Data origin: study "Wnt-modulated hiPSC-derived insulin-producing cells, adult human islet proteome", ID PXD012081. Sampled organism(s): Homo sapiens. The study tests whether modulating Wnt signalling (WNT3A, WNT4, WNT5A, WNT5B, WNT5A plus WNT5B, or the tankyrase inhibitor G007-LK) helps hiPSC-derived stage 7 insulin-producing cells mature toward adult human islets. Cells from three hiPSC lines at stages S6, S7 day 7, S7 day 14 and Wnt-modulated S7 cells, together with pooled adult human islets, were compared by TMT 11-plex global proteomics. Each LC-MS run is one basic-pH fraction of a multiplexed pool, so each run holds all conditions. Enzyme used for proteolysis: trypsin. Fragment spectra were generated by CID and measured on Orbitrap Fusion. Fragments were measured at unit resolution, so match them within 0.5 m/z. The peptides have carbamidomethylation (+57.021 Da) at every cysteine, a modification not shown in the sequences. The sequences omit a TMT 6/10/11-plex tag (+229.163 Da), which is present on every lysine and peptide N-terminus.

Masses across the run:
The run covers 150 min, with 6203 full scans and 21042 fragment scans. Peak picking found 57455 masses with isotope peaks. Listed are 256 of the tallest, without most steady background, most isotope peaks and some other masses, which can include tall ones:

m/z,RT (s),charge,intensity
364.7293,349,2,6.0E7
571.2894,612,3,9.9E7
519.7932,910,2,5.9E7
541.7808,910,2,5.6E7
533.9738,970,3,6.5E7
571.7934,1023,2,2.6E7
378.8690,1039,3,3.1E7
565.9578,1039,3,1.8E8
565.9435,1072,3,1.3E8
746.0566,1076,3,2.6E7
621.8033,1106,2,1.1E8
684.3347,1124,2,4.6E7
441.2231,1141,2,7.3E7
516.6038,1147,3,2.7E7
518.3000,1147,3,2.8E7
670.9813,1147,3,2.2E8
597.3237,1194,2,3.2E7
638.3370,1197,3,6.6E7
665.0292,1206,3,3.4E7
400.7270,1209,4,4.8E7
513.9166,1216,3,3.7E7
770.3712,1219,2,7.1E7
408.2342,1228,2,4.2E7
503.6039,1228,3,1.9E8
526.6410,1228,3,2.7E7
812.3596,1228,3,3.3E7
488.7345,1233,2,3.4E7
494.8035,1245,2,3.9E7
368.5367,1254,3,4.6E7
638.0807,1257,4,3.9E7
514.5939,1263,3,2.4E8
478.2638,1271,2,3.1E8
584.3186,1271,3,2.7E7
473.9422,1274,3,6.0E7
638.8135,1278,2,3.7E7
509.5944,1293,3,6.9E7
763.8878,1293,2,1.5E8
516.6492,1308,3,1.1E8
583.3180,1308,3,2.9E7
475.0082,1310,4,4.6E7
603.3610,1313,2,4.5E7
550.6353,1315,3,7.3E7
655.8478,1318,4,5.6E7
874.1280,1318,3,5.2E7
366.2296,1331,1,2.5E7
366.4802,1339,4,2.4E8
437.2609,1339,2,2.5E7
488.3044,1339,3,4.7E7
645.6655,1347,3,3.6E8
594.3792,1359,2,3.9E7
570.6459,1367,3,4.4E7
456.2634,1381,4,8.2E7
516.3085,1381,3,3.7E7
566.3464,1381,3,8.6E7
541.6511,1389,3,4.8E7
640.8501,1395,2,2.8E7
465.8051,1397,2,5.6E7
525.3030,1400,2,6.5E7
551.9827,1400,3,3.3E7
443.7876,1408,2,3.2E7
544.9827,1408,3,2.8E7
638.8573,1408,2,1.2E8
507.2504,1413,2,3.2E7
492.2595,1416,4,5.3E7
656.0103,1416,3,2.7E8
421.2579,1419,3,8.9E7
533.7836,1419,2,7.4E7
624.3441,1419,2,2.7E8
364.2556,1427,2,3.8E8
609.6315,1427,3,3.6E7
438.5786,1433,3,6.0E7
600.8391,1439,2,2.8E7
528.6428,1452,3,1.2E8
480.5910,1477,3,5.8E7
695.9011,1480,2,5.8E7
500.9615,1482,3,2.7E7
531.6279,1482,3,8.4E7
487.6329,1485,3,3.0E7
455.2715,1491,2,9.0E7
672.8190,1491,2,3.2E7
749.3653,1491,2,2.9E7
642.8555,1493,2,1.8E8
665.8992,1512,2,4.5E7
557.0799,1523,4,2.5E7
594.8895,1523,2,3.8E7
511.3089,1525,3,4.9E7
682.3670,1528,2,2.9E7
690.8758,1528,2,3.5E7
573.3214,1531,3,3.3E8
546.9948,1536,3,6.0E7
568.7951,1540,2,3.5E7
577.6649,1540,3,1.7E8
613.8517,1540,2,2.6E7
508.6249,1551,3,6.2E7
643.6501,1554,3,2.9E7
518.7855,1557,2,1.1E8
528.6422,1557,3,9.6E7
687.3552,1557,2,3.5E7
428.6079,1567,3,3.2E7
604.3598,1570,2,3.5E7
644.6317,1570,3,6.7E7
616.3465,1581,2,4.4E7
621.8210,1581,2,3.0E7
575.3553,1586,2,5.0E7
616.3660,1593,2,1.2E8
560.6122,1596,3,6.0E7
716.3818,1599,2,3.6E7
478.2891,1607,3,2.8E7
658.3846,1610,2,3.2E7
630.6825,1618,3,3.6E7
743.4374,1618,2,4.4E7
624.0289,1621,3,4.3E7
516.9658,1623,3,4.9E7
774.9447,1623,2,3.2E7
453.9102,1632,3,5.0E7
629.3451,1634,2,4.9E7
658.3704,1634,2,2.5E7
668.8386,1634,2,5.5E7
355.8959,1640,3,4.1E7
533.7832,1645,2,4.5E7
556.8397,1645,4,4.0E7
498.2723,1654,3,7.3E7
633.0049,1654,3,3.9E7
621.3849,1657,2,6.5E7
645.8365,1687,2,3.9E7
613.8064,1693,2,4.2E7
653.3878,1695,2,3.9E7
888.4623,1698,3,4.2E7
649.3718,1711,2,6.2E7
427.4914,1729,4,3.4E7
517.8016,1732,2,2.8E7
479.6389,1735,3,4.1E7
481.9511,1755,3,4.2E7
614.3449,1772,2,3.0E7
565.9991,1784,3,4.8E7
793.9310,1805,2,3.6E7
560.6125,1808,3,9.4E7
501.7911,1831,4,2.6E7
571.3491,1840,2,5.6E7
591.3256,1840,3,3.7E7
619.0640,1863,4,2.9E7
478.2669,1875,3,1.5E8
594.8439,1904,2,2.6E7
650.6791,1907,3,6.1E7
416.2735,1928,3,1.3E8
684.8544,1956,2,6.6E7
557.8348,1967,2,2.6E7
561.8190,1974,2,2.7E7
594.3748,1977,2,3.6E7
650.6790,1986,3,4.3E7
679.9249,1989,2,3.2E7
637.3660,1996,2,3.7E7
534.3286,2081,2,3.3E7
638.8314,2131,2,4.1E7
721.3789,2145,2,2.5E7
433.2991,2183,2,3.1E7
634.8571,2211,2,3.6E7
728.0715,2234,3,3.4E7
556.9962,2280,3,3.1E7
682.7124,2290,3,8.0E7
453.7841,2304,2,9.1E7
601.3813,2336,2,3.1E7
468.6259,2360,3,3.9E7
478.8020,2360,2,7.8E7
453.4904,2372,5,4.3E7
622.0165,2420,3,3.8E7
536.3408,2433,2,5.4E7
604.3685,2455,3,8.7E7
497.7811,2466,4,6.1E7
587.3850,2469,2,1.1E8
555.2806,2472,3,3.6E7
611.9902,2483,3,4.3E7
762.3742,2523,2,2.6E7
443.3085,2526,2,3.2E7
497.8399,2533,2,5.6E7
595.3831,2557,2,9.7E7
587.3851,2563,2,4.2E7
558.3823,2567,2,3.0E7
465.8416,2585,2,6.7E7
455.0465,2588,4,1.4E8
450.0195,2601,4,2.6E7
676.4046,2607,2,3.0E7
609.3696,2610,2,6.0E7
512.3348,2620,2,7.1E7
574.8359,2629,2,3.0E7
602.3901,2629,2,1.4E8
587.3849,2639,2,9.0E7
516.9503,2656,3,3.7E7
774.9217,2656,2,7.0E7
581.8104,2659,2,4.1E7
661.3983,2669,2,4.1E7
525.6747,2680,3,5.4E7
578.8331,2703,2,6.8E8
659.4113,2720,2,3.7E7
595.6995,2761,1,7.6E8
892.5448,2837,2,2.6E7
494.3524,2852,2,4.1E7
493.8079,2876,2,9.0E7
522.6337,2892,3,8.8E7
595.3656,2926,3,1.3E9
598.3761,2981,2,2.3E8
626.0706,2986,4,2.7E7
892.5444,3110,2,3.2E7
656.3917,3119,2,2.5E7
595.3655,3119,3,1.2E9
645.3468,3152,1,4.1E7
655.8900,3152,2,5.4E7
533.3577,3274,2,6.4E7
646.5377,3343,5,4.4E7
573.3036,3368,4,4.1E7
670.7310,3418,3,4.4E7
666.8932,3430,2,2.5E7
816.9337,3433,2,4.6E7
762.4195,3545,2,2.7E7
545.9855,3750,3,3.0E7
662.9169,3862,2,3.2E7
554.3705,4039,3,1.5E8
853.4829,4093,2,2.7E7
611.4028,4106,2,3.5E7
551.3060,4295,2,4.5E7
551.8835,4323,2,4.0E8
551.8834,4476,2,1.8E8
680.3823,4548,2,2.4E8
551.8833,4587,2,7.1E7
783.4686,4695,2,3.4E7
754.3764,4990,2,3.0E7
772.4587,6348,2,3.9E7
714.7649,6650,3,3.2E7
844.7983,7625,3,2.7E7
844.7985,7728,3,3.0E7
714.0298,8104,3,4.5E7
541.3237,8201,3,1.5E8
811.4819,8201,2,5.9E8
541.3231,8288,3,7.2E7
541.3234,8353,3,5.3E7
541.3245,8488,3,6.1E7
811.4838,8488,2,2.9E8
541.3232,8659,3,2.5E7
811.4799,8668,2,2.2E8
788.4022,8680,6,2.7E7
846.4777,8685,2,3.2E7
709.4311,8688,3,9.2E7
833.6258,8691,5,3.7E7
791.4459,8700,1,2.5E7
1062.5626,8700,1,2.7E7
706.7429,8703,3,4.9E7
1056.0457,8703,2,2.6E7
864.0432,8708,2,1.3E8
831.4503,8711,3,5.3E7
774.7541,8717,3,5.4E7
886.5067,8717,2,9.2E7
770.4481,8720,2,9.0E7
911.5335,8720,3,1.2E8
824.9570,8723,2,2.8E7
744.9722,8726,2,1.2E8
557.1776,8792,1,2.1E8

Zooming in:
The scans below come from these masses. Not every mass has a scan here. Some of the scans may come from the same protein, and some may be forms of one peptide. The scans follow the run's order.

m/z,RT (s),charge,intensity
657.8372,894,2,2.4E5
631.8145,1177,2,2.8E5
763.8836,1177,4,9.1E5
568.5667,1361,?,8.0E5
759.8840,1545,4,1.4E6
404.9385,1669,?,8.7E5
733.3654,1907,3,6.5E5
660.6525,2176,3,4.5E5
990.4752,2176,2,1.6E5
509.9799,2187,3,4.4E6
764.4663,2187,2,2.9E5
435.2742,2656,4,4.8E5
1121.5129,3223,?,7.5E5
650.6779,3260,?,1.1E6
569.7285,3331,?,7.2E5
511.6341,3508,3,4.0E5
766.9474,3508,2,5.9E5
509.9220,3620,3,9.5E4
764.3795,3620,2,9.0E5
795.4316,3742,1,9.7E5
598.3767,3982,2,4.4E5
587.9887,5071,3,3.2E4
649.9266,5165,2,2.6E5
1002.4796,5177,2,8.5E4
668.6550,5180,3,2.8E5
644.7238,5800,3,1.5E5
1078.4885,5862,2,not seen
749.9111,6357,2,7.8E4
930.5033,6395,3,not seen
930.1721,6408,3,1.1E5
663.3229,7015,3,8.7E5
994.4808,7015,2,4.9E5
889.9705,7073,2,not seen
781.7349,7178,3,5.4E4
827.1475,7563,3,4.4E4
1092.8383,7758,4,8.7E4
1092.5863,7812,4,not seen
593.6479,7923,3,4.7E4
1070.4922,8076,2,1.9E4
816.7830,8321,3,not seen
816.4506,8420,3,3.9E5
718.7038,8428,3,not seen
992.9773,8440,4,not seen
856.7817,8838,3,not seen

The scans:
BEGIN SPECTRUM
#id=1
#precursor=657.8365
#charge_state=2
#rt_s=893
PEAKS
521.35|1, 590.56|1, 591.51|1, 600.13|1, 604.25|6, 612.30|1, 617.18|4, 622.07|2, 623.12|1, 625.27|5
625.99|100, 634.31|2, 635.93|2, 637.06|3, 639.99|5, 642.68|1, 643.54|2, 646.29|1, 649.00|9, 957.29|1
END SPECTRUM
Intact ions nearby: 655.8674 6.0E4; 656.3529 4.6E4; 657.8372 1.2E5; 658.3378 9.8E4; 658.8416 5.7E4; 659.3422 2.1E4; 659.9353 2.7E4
Peptide candidates:
1) QYLSNM(ox)GTR (fairly confident, 90%)
Peaks accounted for: 617.18 b3-NH3 | 649.00 p-H2O 2+

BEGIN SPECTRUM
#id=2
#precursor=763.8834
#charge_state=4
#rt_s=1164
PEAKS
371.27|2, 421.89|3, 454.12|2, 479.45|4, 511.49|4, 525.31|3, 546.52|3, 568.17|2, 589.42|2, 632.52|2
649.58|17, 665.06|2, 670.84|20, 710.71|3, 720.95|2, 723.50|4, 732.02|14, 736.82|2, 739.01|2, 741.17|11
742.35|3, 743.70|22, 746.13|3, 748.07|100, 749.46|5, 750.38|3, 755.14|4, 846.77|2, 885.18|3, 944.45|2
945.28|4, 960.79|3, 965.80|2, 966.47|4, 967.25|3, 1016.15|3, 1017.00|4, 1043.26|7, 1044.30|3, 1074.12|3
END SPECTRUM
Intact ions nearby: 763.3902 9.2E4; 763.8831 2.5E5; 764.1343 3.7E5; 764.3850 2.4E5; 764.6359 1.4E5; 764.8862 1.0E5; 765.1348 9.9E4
Peptide candidates:
1) GM(ox)KDDKEEEEDGTGSPQLNNR (confident, 99%)
Peaks accounted for: 670.84 b11 3+ | 741.17 y6 | 742.35 y6 13C | 885.18 y8 | 1043.26 y10 | 1044.30 y10 13C

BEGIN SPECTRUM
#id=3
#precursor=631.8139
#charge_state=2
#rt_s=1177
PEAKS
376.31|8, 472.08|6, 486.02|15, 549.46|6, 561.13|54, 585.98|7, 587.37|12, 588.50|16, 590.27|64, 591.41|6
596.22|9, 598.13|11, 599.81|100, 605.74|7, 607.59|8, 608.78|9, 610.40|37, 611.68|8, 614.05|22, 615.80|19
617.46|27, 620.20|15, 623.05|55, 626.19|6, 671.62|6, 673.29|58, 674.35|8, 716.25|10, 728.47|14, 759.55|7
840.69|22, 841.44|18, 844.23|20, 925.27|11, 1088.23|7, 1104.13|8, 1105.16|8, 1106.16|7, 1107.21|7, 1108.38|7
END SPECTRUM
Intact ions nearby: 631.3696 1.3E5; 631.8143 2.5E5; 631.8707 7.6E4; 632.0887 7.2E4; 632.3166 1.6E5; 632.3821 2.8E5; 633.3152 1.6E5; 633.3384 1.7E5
Peptide candidates:
1) SGTDTSFYR (fairly confident, 90%)
Peaks accounted for: 590.27 b4 | 591.41 b4 13C | 623.05 p-H2O 2+ | 673.29 y5 | 674.35 y5 13C | 925.27 b7

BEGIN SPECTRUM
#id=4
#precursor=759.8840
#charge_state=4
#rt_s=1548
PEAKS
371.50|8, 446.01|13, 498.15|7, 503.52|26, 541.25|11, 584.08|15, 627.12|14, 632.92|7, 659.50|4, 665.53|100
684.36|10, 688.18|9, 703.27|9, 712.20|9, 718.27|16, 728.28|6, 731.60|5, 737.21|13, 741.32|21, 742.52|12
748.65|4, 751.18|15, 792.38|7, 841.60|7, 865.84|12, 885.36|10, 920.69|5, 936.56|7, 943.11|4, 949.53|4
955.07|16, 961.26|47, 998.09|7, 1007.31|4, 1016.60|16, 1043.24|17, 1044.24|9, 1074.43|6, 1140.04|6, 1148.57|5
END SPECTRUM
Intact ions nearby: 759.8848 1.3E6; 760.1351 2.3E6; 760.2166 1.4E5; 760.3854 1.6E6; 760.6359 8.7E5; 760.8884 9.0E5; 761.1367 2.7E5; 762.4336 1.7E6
Compared with scan 2, this peptide measures about 16.00 Da lighter. Recurring here: that scan's y6, y8 and y10. Moved by the same mass, divided by the ion's charge: that scan's b11 3+ to 665.53.
Peptide candidates:
1) GMKDDKEEEEDGTGSPQLNNR (confident, 99%)
Peaks accounted for: 446.01 b4 2+ | 498.15 y4-H2O | 503.52 b5 2+ | 627.12 b10 3+ or y5-NH3 | 665.53 b11 3+ | 684.36 b12 3+ | 718.27 b13 3+ | 737.21 b14 3+ | 741.32 y6 | 742.52 y6 13C | 885.36 y8 | 955.07 b20 3+ | 1016.60 y16 2+ | 1043.24 y10 | 1044.24 y10 13C | 1074.43 y17 2+ | 1148.57 b15 2+

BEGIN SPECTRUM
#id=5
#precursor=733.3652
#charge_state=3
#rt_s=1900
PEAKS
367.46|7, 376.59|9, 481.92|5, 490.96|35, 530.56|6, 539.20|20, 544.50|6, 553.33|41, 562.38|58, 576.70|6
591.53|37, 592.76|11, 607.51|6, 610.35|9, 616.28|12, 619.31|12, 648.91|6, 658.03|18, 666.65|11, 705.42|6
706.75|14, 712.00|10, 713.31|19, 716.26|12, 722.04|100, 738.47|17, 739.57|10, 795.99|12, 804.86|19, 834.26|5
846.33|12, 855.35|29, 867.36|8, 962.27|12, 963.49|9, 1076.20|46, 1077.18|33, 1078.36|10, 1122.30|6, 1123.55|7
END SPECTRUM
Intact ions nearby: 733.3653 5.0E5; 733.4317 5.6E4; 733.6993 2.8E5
Peptide candidates:
1) M(ox)AQEEQNPGTEFTNK (confident, 99%)
Peaks accounted for: 539.20 b7 2+ | 591.53 y3 | 616.28 b9 2+ | 619.31 y9 2+ | 666.65 b10 2+ | 705.42 b4 | 722.04 b11-H2O 2+ | 738.47 y4 | 739.57 y4 13C | 804.86 b12 2+ | 834.26 b5 | 855.35 b13 2+ | 867.36 y5 | 962.27 b6 | 1076.20 b7 | 1077.18 b7 13C | 1122.30 y8

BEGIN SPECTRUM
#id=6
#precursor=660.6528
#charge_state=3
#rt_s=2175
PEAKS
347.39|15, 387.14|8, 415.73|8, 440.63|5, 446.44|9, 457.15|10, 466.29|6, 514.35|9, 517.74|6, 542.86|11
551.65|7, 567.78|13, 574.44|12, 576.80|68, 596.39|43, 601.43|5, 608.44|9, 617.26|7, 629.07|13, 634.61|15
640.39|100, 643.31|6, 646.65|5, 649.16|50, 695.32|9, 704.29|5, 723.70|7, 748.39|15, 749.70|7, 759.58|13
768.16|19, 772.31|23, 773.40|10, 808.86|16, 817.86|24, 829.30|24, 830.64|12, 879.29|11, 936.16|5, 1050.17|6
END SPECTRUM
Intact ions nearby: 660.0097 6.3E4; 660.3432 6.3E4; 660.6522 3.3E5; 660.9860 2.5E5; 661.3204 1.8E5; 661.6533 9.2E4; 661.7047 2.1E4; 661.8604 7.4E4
Peptide candidates:
1) GEQGFMGNTGPTGAVGDR (confident, 99%)
Peaks accounted for: 347.39 y3 | 446.44 y4 | 551.65 y12 2+ | 574.44 y6 | 601.43 b4 | 617.26 y13 2+ | 748.39 b5 | 768.16 b14 2+ | 772.31 y8 | 773.40 y8 13C | 817.86 b15 2+ | 829.30 y9 | 879.29 b6

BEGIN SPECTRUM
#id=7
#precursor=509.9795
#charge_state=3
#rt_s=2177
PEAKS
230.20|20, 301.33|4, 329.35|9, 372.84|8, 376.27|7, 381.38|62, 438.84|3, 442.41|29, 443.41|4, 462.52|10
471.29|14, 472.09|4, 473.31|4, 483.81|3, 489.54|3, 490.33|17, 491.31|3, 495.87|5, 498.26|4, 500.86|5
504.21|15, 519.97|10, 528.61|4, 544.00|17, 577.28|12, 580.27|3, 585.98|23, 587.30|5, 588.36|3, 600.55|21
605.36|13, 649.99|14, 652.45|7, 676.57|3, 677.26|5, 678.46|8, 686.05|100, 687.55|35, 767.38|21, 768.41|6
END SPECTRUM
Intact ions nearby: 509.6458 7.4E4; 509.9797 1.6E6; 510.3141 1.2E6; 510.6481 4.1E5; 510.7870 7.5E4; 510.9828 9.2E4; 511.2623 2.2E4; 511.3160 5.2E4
Peptide candidates:
1) VIPLDRDNK (confident, 99%)
Peaks accounted for: 301.33 a1 | 329.35 b1 | 376.27 y1 | 381.38 y4 2+ | 438.84 y5 2+ | 442.41 b2 | 443.41 b2 13C | 462.52 b6 2+ | 490.33 y2 | 491.31 y2 13C | 504.21 p-H2O 3+ | 519.97 b7 2+ | 544.00 y7 2+ | 577.28 b8 2+ | 587.30 y3-H2O | 600.55 y8 2+ | 605.36 y3 | 652.45 b4 | 767.38 b5 | 768.41 b5 13C

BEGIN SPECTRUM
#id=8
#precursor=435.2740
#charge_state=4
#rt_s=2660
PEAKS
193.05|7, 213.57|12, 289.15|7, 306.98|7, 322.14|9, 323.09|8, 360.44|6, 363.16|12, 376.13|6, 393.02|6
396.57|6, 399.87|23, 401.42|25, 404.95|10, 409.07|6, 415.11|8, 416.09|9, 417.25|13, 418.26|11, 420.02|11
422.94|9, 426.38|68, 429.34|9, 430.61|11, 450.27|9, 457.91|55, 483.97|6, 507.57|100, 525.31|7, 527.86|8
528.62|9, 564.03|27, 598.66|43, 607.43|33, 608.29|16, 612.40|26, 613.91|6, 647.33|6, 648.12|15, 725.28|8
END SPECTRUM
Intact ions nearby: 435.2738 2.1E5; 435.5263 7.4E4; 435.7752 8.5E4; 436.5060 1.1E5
Peptide candidates:
1) VKDLVLSVHNR (confident, 99%)
Peaks accounted for: 213.57 y3 2+ | 289.15 y2 | 306.98 y5 2+ | 363.16 y6 2+ | 401.42 b3 2+ | 426.38 y3 | 457.91 b4 2+ | 507.57 b5 2+ | 525.31 y4 | 564.03 b6 2+ | 598.66 b7-H2O 2+ | 607.43 b7 2+ | 612.40 y5 | 648.12 b8-H2O 2+

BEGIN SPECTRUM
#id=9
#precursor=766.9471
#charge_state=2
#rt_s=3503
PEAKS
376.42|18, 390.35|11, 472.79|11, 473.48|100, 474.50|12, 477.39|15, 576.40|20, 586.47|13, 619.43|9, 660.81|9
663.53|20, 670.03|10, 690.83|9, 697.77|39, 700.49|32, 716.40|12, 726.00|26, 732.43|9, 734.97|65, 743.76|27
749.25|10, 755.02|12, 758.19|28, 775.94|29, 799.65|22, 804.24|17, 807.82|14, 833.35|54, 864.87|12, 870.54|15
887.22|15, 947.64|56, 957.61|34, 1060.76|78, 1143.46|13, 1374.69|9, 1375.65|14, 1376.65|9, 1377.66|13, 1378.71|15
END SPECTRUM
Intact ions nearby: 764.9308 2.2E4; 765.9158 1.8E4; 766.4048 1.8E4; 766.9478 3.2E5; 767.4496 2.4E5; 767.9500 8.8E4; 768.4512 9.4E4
Peptide candidates:
1) CSVSAVNLPK (confident, 99%)
Peaks accounted for: 376.42 y1 | 390.35 b1 | 473.48 y2 | 474.50 y2 13C | 477.39 b2 | 576.40 b3 | 586.47 y3 | 663.53 b4 | 700.49 y4 | 716.40 b5-H2O | 758.19 p-H2O 2+ | 799.65 y5 | 833.35 b6 | 870.54 y6 | 947.64 b7 | 957.61 y7 | 1060.76 b8

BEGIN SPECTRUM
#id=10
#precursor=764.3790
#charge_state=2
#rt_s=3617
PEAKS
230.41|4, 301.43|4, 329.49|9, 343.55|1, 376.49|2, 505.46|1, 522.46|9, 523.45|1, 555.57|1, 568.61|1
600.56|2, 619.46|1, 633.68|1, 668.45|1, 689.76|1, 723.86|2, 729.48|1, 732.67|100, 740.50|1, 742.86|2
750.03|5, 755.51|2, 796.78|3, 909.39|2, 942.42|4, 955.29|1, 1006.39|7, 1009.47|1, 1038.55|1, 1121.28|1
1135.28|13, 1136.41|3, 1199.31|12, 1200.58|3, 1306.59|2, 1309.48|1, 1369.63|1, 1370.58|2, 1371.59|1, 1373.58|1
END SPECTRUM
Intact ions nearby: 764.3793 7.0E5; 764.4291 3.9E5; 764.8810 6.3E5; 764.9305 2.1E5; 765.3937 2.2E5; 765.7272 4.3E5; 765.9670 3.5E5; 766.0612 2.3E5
Peptide candidates:
1) VPM(ox)ASCDFSIR (fairly confident, 90%)
Peaks accounted for: 301.43 a1 | 329.49 b1 | 522.46 y4 | 523.45 y4 13C | 600.56 y10 2+ | 1006.39 b7 | 1135.28 b8-H2O | 1136.41 b8-H2O 13C | 1199.31 y10

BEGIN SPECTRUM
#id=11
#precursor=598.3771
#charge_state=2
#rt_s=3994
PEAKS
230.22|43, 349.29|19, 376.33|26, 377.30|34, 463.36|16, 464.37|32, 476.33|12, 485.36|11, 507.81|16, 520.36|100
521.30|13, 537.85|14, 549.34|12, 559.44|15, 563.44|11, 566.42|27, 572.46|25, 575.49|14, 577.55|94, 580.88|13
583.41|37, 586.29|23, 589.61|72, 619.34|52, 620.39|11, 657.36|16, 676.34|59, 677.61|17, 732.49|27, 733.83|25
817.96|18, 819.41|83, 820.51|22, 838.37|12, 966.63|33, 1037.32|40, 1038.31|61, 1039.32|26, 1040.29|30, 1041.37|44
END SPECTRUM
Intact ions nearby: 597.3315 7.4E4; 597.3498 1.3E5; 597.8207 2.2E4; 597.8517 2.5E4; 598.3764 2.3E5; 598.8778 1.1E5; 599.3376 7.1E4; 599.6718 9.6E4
Peptide candidates:
1) FSLVGSK (confident, 99%)
Peaks accounted for: 349.29 a1 | 376.33 y1 | 377.30 b1 | 463.36 y2 | 464.37 b2 | 520.36 y3 | 521.30 y3 13C | 549.34 a3 | 559.44 b3-H2O | 577.55 b3 | 589.61 p-H2O 2+ | 619.34 y4 | 620.39 y4 13C | 676.34 b4 | 732.49 y5 | 819.41 y6

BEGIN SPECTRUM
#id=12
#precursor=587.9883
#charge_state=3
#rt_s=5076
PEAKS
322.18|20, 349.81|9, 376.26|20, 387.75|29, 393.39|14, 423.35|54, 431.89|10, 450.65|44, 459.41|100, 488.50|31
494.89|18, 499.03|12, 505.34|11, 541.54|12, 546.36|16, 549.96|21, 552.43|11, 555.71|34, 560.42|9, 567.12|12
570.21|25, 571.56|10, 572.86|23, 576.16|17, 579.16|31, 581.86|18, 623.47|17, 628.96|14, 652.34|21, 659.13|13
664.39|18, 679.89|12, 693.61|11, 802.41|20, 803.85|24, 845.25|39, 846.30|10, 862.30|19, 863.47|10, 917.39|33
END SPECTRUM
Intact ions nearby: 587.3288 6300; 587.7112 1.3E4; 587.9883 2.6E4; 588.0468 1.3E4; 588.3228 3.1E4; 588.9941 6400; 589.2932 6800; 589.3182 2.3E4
Peptide candidates:
1) TSQPMAPGVFLTQR (fairly confident, 90%)
Peaks accounted for: 423.35 b6 2+ | 459.41 y8 2+ | 494.89 y9 2+ | 546.36 b3 | 549.96 b9 2+ | 560.42 y10 2+ | 623.47 b10 2+ | 664.39 y5 | 679.89 b11 2+ | 845.25 b6 | 846.30 b6 13C | 917.39 y8

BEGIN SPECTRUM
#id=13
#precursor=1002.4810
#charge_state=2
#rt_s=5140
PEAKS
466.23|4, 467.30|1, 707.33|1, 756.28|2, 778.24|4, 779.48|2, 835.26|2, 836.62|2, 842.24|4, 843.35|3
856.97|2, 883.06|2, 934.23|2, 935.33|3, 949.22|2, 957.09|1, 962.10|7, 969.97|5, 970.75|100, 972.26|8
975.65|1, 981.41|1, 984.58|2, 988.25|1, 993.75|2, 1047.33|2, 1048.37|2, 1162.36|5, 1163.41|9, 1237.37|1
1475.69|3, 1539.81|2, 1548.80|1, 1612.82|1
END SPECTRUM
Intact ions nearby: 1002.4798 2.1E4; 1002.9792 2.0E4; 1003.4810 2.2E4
Peptide candidates:
1) YWQQVIDM(ox)NDYQR (fairly confident, 90%)
Peaks accounted for: 466.23 y3 | 467.30 y3 13C | 835.26 b4 | 842.24 y6 | 843.35 y6 13C | 934.23 b5 | 1162.36 b7

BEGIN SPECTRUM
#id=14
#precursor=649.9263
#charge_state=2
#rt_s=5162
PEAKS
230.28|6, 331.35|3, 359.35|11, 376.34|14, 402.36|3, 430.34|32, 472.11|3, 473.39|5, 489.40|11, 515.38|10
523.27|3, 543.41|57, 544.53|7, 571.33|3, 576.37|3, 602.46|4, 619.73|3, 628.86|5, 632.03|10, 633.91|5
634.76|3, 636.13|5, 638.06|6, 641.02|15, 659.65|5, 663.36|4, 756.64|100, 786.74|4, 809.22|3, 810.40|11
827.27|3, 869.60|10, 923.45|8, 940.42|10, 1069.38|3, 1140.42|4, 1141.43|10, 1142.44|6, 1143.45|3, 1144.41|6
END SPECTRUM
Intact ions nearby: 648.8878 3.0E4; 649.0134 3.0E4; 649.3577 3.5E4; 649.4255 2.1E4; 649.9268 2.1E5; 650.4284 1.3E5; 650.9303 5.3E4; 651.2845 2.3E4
Peptide candidates:
1) EALPGIIK (confident, 99%)
Peaks accounted for: 331.35 a1 | 359.35 b1 | 376.34 y1 | 402.36 a2 | 430.34 b2 | 489.40 y2 | 515.38 a3 | 543.41 b3 | 544.53 b3 13C | 602.46 y3 | 641.02 p-H2O 2+ | 659.65 y4 | 756.64 y5 | 810.40 b6 | 869.60 y6 | 940.42 y7

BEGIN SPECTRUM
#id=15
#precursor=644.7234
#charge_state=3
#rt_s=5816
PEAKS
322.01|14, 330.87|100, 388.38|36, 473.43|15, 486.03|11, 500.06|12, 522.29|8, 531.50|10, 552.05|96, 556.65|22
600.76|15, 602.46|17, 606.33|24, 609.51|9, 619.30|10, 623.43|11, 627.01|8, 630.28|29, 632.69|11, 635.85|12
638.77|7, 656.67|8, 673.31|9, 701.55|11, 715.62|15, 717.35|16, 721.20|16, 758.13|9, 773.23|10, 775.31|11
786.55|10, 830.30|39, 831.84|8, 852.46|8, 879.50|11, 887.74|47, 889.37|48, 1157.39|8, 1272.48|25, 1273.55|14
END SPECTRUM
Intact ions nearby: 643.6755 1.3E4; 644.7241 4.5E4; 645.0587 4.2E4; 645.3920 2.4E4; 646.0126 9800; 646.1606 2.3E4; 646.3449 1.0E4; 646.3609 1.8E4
Peptide candidates:
1) TSIAIDTIIN(deam)QKR (leaning, 80%)
2) TSIAIDTIINQ(deam)KR (doubtful, 15%)
Positional isomers that this scan does not fully resolve.
Peaks accounted for (first sequence): 330.87 y3 2+ or b1 | 388.38 y4 2+ | 552.05 y7 2+ | 602.46 b4 | 609.51 y8 2+ | 638.77 p-H2O 3+ | 656.67 y9-H2O 2+ | 701.55 y10 2+ | 758.13 y11 2+ | 775.31 y4 | 830.30 b6 | 879.50 b12 2+ | 1157.39 b9 | 1272.48 b10 | 1273.55 b10 13C

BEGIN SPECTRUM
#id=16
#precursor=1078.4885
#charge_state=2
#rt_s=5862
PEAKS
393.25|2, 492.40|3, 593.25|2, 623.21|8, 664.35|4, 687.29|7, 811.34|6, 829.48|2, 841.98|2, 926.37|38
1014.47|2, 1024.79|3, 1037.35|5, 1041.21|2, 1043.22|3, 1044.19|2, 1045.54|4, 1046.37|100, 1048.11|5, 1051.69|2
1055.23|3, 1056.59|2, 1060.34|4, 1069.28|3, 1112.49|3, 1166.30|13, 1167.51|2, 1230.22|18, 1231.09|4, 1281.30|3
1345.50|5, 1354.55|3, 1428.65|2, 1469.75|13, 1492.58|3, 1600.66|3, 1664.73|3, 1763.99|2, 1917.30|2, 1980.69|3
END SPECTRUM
Peptide candidates:
1) YVTAFN(deam)GELEDYM(ox)SDR (confident, 99%)
Peaks accounted for: 393.25 b1 | 492.40 b2 | 593.25 b3 | 664.35 b4 | 687.29 y5 | 811.34 b5 | 926.37 b6 | 1112.49 b8 | 1230.22 y10 | 1231.09 y10 13C | 1345.50 y11 | 1354.55 b10 | 1469.75 b11 | 1492.58 y12 | 1664.73 y14

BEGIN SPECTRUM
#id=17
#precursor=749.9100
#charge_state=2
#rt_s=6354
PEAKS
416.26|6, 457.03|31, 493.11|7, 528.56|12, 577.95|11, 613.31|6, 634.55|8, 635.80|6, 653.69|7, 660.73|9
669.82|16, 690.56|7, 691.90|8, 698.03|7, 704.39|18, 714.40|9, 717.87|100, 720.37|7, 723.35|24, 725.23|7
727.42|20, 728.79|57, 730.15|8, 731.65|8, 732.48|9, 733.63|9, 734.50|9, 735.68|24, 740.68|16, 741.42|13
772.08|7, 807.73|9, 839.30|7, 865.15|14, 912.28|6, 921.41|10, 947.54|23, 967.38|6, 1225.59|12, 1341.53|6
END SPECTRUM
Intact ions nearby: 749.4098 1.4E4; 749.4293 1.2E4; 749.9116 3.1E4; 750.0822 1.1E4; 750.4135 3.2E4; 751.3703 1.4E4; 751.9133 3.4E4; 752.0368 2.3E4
Peptide candidates:
1) TFTFLQEEVR (fairly confident, 90%)
Peaks accounted for: 740.68 p-H2O 2+ | 839.30 b5 | 967.38 b6 | 1225.59 b8

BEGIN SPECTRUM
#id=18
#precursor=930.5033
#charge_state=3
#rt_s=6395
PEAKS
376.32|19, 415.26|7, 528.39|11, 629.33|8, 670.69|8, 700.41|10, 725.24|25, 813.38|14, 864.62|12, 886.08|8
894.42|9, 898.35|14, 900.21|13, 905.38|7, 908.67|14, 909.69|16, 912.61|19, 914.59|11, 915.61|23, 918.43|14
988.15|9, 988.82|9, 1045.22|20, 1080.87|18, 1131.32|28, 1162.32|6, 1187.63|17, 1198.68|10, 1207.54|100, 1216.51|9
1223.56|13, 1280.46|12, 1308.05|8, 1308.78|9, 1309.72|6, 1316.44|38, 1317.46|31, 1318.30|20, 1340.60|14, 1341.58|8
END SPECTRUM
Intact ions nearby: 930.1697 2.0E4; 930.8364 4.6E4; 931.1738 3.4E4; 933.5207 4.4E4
Peptide candidates:
1) NALTALFTSSGRPPSQPNTQDK selected as M+1 (doubtful, 35%)
2) NALTALFTSSGRPPSQPN(deam)TQDK (doubtful, 10%)
3) NALTALFTSSGRPPSQ(deam)PNTQDK (doubtful, 5%)
4) NALTALFTSSGRPPSQPNTQ(deam)DK (doubtful, 5%)
Peaks accounted for (first sequence): 376.32 y1 | 415.26 b2 | 528.39 b3 | 629.33 b4 | 700.41 b5 | 725.24 b12 2+ | 864.62 y14 2+ | 988.82 y16 2+ | 1045.22 y17 2+ | 1080.87 y18 2+ | 1131.32 y19 2+ | 1187.63 y20 2+ | 1207.54 b21 2+ | 1223.56 y21 2+ | 1340.60 y10 | 1341.58 y10 13C

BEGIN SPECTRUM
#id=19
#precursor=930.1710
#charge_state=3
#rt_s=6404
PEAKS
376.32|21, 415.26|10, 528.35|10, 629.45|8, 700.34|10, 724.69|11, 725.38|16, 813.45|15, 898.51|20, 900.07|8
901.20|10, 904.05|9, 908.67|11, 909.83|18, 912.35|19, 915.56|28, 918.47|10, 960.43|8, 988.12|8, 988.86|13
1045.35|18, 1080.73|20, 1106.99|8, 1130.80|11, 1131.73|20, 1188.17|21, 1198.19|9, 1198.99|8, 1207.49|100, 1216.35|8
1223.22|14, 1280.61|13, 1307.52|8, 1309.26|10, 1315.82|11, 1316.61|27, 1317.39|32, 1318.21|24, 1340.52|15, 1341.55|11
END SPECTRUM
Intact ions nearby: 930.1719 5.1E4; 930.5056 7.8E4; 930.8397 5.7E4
Peptide candidates:
1) NALTALFTSSGRPPSQPNTQDK (fairly confident, 90%)
Peaks accounted for: 376.32 y1 | 415.26 b2 | 528.35 b3 | 629.45 b4 | 700.34 b5 | 725.38 b12 2+ | 813.45 b6 | 960.43 b7 | 988.86 y16 2+ | 1045.35 y17 2+ | 1080.73 y18 2+ | 1198.19 b21-H2O 2+ | 1207.49 b21 2+ | 1223.22 y21 2+ | 1340.52 y10 | 1341.55 y10 13C

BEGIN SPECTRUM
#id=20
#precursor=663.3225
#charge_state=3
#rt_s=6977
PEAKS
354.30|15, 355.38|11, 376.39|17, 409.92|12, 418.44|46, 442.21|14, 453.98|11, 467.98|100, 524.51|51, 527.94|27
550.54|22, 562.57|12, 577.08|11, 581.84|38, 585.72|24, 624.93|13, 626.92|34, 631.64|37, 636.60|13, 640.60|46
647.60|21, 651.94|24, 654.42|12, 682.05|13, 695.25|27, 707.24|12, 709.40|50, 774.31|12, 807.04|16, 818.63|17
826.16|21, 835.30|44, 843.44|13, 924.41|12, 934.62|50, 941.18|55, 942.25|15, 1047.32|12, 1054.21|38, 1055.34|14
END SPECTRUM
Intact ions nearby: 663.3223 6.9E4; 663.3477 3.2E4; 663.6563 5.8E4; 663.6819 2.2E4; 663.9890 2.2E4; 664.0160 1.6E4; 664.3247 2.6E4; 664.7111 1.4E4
Peptide candidates:
1) YWQQVIDMNDYQR (confident, 99%)
Peaks accounted for: 524.51 b6 2+ | 527.94 y8 2+ | 577.08 y9 2+ | 581.84 b7 2+ | 647.60 b8 2+ | 695.25 y5 | 707.24 b3 | 826.16 y6 | 835.30 b4 | 843.44 b11 2+ | 941.18 y7 | 942.25 y7 13C | 1047.32 b6 | 1054.21 y8 | 1055.34 y8 13C

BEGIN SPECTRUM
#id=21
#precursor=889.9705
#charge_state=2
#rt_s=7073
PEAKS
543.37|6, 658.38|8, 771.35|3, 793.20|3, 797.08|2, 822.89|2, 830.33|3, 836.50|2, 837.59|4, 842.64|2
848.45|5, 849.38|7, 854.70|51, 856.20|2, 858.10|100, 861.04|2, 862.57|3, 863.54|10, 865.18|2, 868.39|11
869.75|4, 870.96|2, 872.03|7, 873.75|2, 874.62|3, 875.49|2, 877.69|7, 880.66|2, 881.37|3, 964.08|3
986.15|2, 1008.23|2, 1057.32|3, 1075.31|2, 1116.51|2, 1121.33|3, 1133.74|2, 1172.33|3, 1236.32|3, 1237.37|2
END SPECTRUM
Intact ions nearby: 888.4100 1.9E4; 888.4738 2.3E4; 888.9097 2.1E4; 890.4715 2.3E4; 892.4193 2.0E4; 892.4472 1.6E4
Peptide candidates:
1) VVDDLNPM(ox)LNFTR (fairly confident, 90%)
Peaks accounted for: 543.37 b3 | 658.38 b4 | 771.35 b5 | 868.39 b6-NH3

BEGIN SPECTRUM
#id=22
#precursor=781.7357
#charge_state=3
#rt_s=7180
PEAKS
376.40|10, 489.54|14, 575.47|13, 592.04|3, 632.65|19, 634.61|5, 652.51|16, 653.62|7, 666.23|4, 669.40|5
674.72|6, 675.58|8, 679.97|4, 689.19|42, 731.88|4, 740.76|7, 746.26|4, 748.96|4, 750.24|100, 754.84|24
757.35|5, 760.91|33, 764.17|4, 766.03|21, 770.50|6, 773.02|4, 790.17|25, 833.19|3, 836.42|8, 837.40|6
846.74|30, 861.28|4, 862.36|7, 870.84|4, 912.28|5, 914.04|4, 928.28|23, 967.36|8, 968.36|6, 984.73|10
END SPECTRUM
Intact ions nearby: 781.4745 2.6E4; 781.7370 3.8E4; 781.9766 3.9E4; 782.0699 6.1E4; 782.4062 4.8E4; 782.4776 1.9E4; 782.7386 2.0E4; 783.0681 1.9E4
Peptide candidates:
1) TECNHYN(deam)NIMALYLK (tentative, 45%)
2) TECN(deam)HYNNIMALYLK (tentative, 40%)
3) TECNHYNN(deam)IMALYLK (doubtful, 10%)
Positional isomers that this scan does not fully resolve.
Peaks accounted for (first sequence): 376.40 y1 | 489.54 y2 | 575.47 b7 2+ or y12 3+ | 632.65 b8 2+ | 652.51 y3 | 653.62 y3 13C | 689.19 b9 2+ | 790.17 b11 2+ | 836.42 y5 | 846.74 b12 2+ | 928.28 b13 2+ | 967.36 y6 | 968.36 y6 13C | 984.73 b14 2+

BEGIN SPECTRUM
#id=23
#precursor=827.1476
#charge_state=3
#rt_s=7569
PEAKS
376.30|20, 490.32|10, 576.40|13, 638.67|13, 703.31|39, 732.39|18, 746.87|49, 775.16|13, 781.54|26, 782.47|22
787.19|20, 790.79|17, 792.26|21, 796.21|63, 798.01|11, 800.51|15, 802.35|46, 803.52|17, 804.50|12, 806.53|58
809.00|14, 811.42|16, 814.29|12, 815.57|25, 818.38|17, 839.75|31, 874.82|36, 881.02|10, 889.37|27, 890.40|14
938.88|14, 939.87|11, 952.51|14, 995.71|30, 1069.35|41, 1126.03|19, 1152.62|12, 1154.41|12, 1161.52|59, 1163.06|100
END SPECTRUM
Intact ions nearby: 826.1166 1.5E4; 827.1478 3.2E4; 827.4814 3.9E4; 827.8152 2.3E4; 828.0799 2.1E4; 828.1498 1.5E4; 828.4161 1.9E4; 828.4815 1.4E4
Peptide candidates:
1) LFLEGEKESVSPESLK (confident, 99%)
Peaks accounted for: 376.30 y1 | 490.32 b2 | 576.40 y3 | 638.67 b7 2+ | 703.31 b8 2+ | 732.39 b4 | 746.87 b9 2+ | 781.54 y10 2+ | 796.21 b10 2+ | 802.35 y5 | 803.52 y5 13C | 839.75 b11 2+ | 874.82 y12 2+ | 889.37 y6 | 890.40 y6 13C | 938.88 y13 2+ | 952.51 b13 2+ | 995.71 y14 2+ | 1069.35 y15 2+

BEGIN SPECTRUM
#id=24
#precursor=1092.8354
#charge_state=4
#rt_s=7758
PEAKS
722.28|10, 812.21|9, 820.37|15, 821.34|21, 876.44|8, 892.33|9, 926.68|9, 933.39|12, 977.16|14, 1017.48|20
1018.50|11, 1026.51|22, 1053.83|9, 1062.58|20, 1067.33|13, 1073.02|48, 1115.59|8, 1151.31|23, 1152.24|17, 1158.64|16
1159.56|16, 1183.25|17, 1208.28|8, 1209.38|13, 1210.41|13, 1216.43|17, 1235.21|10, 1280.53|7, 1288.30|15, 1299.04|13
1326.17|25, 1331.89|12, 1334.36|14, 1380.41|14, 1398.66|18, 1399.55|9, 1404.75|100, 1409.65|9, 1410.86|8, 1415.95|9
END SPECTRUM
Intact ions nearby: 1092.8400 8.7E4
Peptide candidates:
1) YLSEVASGDNKQTTVSNSQQAYQEAFEISKK selected as M+1 (leaning, 65%)
2) YLSEVASGDNKQTTVSN(deam)SQQAYQEAFEISKK (doubtful, 10%)
3) YLSEVASGDN(deam)KQTTVSNSQQAYQEAFEISKK (doubtful, 5%)
Peaks accounted for (first sequence): 722.28 b4 | 820.37 y3 | 821.34 b5 | 876.44 b12 2+ | 892.33 b6 | 933.39 y4 | 977.16 b14 2+ | 1017.48 b15-H2O 2+ | 1026.51 b15 2+ | 1062.58 y5 | 1073.02 y22 3+ | 1115.59 y15 2+ | 1151.31 b9 | 1152.24 b9 13C | 1158.64 y16 2+ | 1208.28 y17 2+ | 1209.38 y6 | 1280.53 y7 | 1334.36 b21 2+ | 1409.65 y8 | 1415.95 b22 2+

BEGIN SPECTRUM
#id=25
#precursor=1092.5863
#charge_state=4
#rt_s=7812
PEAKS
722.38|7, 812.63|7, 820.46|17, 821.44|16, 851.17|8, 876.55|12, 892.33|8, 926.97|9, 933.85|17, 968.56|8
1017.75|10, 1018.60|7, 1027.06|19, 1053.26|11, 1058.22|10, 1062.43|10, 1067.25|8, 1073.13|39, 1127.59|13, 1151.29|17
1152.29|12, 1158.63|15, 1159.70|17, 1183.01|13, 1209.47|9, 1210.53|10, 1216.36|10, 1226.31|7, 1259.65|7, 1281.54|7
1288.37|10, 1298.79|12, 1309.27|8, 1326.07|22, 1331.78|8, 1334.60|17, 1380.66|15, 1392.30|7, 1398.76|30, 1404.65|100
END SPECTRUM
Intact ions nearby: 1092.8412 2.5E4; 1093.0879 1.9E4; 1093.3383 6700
Peptide candidates:
1) YLSEVASGDNKQTTVSNSQQAYQEAFEISKK (confident, 99%)
Peaks accounted for: 722.38 b4 | 820.46 y3 | 851.17 y10 2+ | 892.33 b6 | 1058.22 y14 2+ | 1062.43 y5 | 1073.13 y22 3+ | 1127.59 b17 2+ | 1151.29 b9 | 1152.29 b9 13C | 1158.63 y16 2+ | 1183.01 y26 3+ | 1209.47 y6 | 1298.79 b20 2+ | 1309.27 y19 2+ | 1334.60 b21 2+

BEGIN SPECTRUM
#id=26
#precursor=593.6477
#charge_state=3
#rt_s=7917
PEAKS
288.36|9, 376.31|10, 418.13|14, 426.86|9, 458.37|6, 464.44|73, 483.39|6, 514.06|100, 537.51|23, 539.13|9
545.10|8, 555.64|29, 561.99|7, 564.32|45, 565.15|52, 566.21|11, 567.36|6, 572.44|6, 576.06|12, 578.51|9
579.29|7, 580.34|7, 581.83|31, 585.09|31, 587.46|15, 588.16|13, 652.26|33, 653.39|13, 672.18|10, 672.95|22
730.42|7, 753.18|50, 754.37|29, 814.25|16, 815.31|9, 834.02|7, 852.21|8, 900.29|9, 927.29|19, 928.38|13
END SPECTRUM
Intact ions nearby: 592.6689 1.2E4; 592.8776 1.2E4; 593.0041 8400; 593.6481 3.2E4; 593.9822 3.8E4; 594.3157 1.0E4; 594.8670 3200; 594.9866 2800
Peptide candidates:
1) WTAPELVTSFQDR (confident, 99%)
Peaks accounted for: 418.13 y3 | 426.86 y7 2+ | 464.44 b6 2+ | 483.39 y8 2+ | 514.06 b7 2+ | 564.32 b8 2+ | 565.15 y4 | 566.21 y4 13C | 588.16 b3 | 652.26 y5 | 653.39 y5 13C | 672.18 b10-H2O 2+ | 753.18 y6 | 754.37 y6 13C | 814.25 b5 | 815.31 b5 13C | 852.21 y7 | 927.29 b6 | 928.38 b6 13C

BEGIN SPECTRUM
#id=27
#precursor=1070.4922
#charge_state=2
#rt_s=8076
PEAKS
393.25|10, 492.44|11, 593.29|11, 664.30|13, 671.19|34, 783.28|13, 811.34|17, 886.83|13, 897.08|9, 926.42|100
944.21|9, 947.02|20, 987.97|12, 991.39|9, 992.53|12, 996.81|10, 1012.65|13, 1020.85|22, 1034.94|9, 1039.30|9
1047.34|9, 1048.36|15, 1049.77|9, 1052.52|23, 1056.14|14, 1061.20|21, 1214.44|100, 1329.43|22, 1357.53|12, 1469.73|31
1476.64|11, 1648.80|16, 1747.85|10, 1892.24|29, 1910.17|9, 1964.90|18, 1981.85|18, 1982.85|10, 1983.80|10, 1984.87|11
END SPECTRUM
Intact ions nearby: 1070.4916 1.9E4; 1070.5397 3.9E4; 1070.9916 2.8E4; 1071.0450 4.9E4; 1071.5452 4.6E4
Relative to scan 16, the neutral mass is about 15.99 Da lighter. Shared peaks include that scan's b1, b3, b4, b5, b6 and b11. Shifted by that mass: that scan's y5 to 671.19, y10 to 1214.44, y11 to 1329.43, y12 to 1476.64, y14 to 1648.80.
Peptide candidates:
1) YVTAFN(deam)GELEDYMSDR (fairly confident, 90%)
Peaks accounted for: 393.25 b1 | 593.29 b3 | 664.30 b4 | 671.19 y5 | 811.34 b5 | 926.42 b6 | 1061.20 p-H2O 2+ | 1214.44 y10 | 1329.43 y11 | 1469.73 b11 | 1476.64 y12 | 1648.80 y14 | 1747.85 y15

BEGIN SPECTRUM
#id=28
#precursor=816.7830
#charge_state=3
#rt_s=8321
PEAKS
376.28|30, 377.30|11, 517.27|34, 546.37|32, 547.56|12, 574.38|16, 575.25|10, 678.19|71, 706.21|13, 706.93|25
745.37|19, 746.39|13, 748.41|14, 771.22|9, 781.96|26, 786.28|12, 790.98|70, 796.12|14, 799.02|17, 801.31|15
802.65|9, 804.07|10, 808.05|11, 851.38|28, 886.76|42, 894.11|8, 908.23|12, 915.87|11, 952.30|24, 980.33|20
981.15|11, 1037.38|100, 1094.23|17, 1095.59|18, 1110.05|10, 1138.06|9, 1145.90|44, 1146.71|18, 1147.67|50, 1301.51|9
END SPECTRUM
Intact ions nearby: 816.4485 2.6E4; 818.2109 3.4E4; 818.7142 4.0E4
Peptide candidates:
1) FLQEFYQ(deam)DDELGKK (tentative, 50%)
2) FLQ(deam)EFYQDDELGKK (tentative, 40%)
Positional isomers that this scan does not fully resolve.
Peaks accounted for (first sequence): 376.28 y1 | 517.27 y5 2+ | 574.38 y6 2+ | 851.38 y10 2+ | 915.87 y11 2+ | 980.33 y12 2+ | 1037.38 b13 2+ | 1147.67 y6 | 1301.51 b8

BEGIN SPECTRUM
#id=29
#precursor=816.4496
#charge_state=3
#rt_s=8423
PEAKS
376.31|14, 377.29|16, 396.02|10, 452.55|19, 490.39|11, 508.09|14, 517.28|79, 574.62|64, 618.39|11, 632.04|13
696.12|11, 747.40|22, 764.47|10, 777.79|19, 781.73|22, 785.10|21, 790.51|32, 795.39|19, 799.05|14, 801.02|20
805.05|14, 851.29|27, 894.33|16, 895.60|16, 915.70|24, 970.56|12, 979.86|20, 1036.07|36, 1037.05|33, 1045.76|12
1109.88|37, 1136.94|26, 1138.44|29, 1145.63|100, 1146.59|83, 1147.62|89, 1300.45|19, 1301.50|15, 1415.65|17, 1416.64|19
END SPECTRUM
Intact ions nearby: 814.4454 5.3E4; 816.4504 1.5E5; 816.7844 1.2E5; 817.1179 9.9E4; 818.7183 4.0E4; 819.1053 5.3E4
Peptide candidates:
1) FLQEFYQDDELGKK (confident, 99%)
Peaks accounted for: 376.31 y1 | 377.29 b1 | 396.02 y3 2+ | 452.55 y4 2+ | 490.39 b2 | 517.28 y5 2+ | 574.62 y6 2+ | 618.39 b3 | 632.04 y7 2+ | 696.12 y8 2+ | 747.40 b4 | 777.79 y9 2+ | 790.51 y3 | 851.29 y10 2+ | 894.33 b5 | 915.70 y11 2+ | 970.56 y12-H2O 2+ | 979.86 y12 2+ | 1036.07 y13 2+ | 1147.62 y6 | 1300.45 b8 | 1301.50 b8 13C | 1415.65 b9

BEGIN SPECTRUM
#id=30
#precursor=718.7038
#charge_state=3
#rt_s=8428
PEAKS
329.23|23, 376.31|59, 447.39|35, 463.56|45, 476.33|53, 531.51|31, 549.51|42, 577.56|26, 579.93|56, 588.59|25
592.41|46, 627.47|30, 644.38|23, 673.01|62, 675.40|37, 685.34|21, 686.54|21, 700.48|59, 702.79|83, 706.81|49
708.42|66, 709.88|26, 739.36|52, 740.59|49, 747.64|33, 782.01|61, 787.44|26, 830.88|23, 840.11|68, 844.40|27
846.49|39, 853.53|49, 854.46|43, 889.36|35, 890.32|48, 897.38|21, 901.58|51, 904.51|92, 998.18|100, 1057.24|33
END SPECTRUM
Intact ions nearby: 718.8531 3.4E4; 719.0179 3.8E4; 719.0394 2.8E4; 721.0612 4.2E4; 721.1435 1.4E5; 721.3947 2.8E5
Peptide candidates:
1) MAVGPPDCPVGGPLTFPGR (confident, 99%)
Peaks accounted for: 329.23 y3 | 476.33 y4 | 531.51 b3 | 549.51 y11 2+ | 577.56 y5 | 588.59 b4 | 627.47 b10 2+ | 685.34 b5 | 787.44 y7 | 830.88 b15-H2O 2+ | 840.11 b15 2+ | 844.40 y8 | 897.38 b7 or y18 2+ | 901.58 y9

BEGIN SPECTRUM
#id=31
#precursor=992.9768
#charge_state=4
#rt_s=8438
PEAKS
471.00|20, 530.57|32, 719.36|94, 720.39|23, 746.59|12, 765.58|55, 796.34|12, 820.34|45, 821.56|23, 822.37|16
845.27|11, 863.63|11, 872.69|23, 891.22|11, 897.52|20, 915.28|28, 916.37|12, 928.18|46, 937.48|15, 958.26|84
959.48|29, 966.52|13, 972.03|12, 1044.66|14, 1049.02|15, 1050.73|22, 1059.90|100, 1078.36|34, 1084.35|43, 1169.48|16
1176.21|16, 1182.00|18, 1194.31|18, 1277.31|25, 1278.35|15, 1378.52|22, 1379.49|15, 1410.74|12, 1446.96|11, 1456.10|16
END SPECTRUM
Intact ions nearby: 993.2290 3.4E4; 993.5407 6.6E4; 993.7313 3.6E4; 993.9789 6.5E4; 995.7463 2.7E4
Peptide candidates:
1) SPAGTTTLTPSSQALTETPTSSDWQSTDATPTLTNSS (tentative, 60%)
Peaks accounted for: 530.57 b9 2+ | 719.36 y7 | 720.39 y7 13C | 765.58 b14 2+ | 820.34 y8 | 845.27 b7 | 891.22 y9 | 958.26 b8 | 1194.31 y12

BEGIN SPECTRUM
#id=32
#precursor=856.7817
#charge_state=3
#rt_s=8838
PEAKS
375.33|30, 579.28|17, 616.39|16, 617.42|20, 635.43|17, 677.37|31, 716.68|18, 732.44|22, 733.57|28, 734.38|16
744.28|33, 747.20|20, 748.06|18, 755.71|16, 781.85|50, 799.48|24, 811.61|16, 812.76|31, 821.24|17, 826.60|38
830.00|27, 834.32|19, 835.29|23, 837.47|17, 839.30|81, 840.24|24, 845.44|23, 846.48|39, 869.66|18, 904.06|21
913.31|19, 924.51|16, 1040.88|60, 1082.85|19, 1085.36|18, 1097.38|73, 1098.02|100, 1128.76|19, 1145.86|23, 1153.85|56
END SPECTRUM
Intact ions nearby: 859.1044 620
Peptide candidates:
1) EVAAFAQFGSDLDAATQQLLSR selected as M+1 (leaning, 75%)
2) EVAAFAQ(deam)FGSDLDAATQQLLSR (doubtful, 10%)
A deamidated peptide is hard to tell from a heavier isotope of the unmodified one.
Peaks accounted for (first sequence): 375.33 y3 | 616.39 y5 | 733.57 b12 2+ | 744.28 y6 | 747.20 b5 | 781.85 b13-H2O 2+ | 811.61 y15 2+ | 826.60 b14 2+ | 845.44 y7 | 1040.88 b18 2+ | 1097.38 b19 2+ | 1153.85 b20 2+

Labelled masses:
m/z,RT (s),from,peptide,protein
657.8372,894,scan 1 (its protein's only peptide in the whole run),QYLSNM(ox)GTR,IRF2 (rests on one peptide)
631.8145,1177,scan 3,SGTDTSFYR,VWA8
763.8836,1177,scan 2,GM(ox)KDDKEEEEDGTGSPQLNNR,ARRB1
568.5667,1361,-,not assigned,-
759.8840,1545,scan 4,GMKDDKEEEEDGTGSPQLNNR,ARRB1
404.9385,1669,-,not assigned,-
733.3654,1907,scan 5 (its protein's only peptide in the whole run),M(ox)AQEEQNPGTEFTNK,CYP2S1 (rests on one peptide)
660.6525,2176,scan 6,GEQGFMGNTGPTGAVGDR,COL4A2
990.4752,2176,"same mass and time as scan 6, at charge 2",GEQGFMGNTGPTGAVGDR,COL4A2
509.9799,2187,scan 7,VIPLDRDNK,DDB1
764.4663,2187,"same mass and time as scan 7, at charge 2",VIPLDRDNK,DDB1
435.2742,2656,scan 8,VKDLVLSVHNR,SART3
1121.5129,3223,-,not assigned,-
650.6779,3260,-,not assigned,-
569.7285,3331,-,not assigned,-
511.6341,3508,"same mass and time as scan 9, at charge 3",CSVSAVNLPK,MAP7D1
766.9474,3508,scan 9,CSVSAVNLPK,MAP7D1
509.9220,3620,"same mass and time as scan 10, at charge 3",VPM(ox)ASCDFSIR,GBA1
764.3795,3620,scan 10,VPM(ox)ASCDFSIR,GBA1
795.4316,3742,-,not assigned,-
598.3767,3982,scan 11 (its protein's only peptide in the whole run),FSLVGSK,FGD4 (rests on one peptide)
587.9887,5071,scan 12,TSQPMAPGVFLTQR,PHF2
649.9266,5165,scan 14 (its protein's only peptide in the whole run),EALPGIIK,GALNT16 (rests on one peptide)
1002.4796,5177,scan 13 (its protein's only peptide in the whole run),YWQQVIDM(ox)NDYQR,UGDH (rests on one peptide)
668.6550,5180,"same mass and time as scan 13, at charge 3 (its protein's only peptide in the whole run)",YWQQVIDM(ox)NDYQR,UGDH (rests on one peptide)
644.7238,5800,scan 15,TSIAIDTIIN(deam)QKR (site uncertain),ATP5F1A
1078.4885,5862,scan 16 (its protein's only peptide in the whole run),YVTAFN(deam)GELEDYM(ox)SDR,XRCC1 (rests on one peptide)
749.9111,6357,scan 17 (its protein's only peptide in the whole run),TFTFLQEEVR,TCIRG1 (rests on one peptide)
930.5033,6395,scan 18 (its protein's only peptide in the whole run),NALTALFTSSGRPPSQPNTQDK selected as M+1 (only a guess),"CIZ1, if the peptide is right (rests on one peptide)"
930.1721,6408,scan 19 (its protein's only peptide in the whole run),NALTALFTSSGRPPSQPNTQDK,CIZ1 (rests on one peptide)
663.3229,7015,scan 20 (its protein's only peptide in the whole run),YWQQVIDMNDYQR,UGDH (rests on one peptide)
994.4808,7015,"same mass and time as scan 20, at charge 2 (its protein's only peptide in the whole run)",YWQQVIDMNDYQR,UGDH (rests on one peptide)
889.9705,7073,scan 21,VVDDLNPM(ox)LNFTR,RAD54L2
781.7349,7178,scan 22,TECNHYN(deam)NIMALYLK (site uncertain),DDB1
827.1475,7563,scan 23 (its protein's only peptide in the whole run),LFLEGEKESVSPESLK,SYT4 (rests on one peptide)
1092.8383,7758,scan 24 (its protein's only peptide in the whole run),YLSEVASGDNKQTTVSNSQQAYQEAFEISKK selected as M+1 (uncertain),"YWHAB, if the peptide is right (rests on one peptide)"
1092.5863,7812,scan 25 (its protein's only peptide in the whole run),YLSEVASGDNKQTTVSNSQQAYQEAFEISKK,YWHAB (rests on one peptide)
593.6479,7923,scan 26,WTAPELVTSFQDR,LMTK2
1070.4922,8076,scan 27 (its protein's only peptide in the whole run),YVTAFN(deam)GELEDYMSDR,XRCC1 (rests on one peptide)
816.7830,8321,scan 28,FLQEFYQ(deam)DDELGKK (site uncertain),MCM7
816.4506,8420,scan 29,FLQEFYQDDELGKK,MCM7
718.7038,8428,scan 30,MAVGPPDCPVGGPLTFPGR,INO80E
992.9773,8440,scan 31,SPAGTTTLTPSSQALTETPTSSDWQSTDATPTLTNSS (uncertain),"GSK3A, if the peptide is right"
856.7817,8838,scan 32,EVAAFAQFGSDLDAATQQLLSR selected as M+1 (uncertain),ATP5F1A

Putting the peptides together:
- Scans 7 and 22: 2 peptides of DNA damage-binding protein 1 (DDB1, Q16531). These scans cover residues 142-150 and 901-915 of its 1140 residues.
- Scans 15 and 32: 2 peptides of ATP synthase F(1) complex subunit alpha, mitochondrial (ATP5F1A, P25705). These scans cover residues 219-231 and 442-463 of its 553 residues.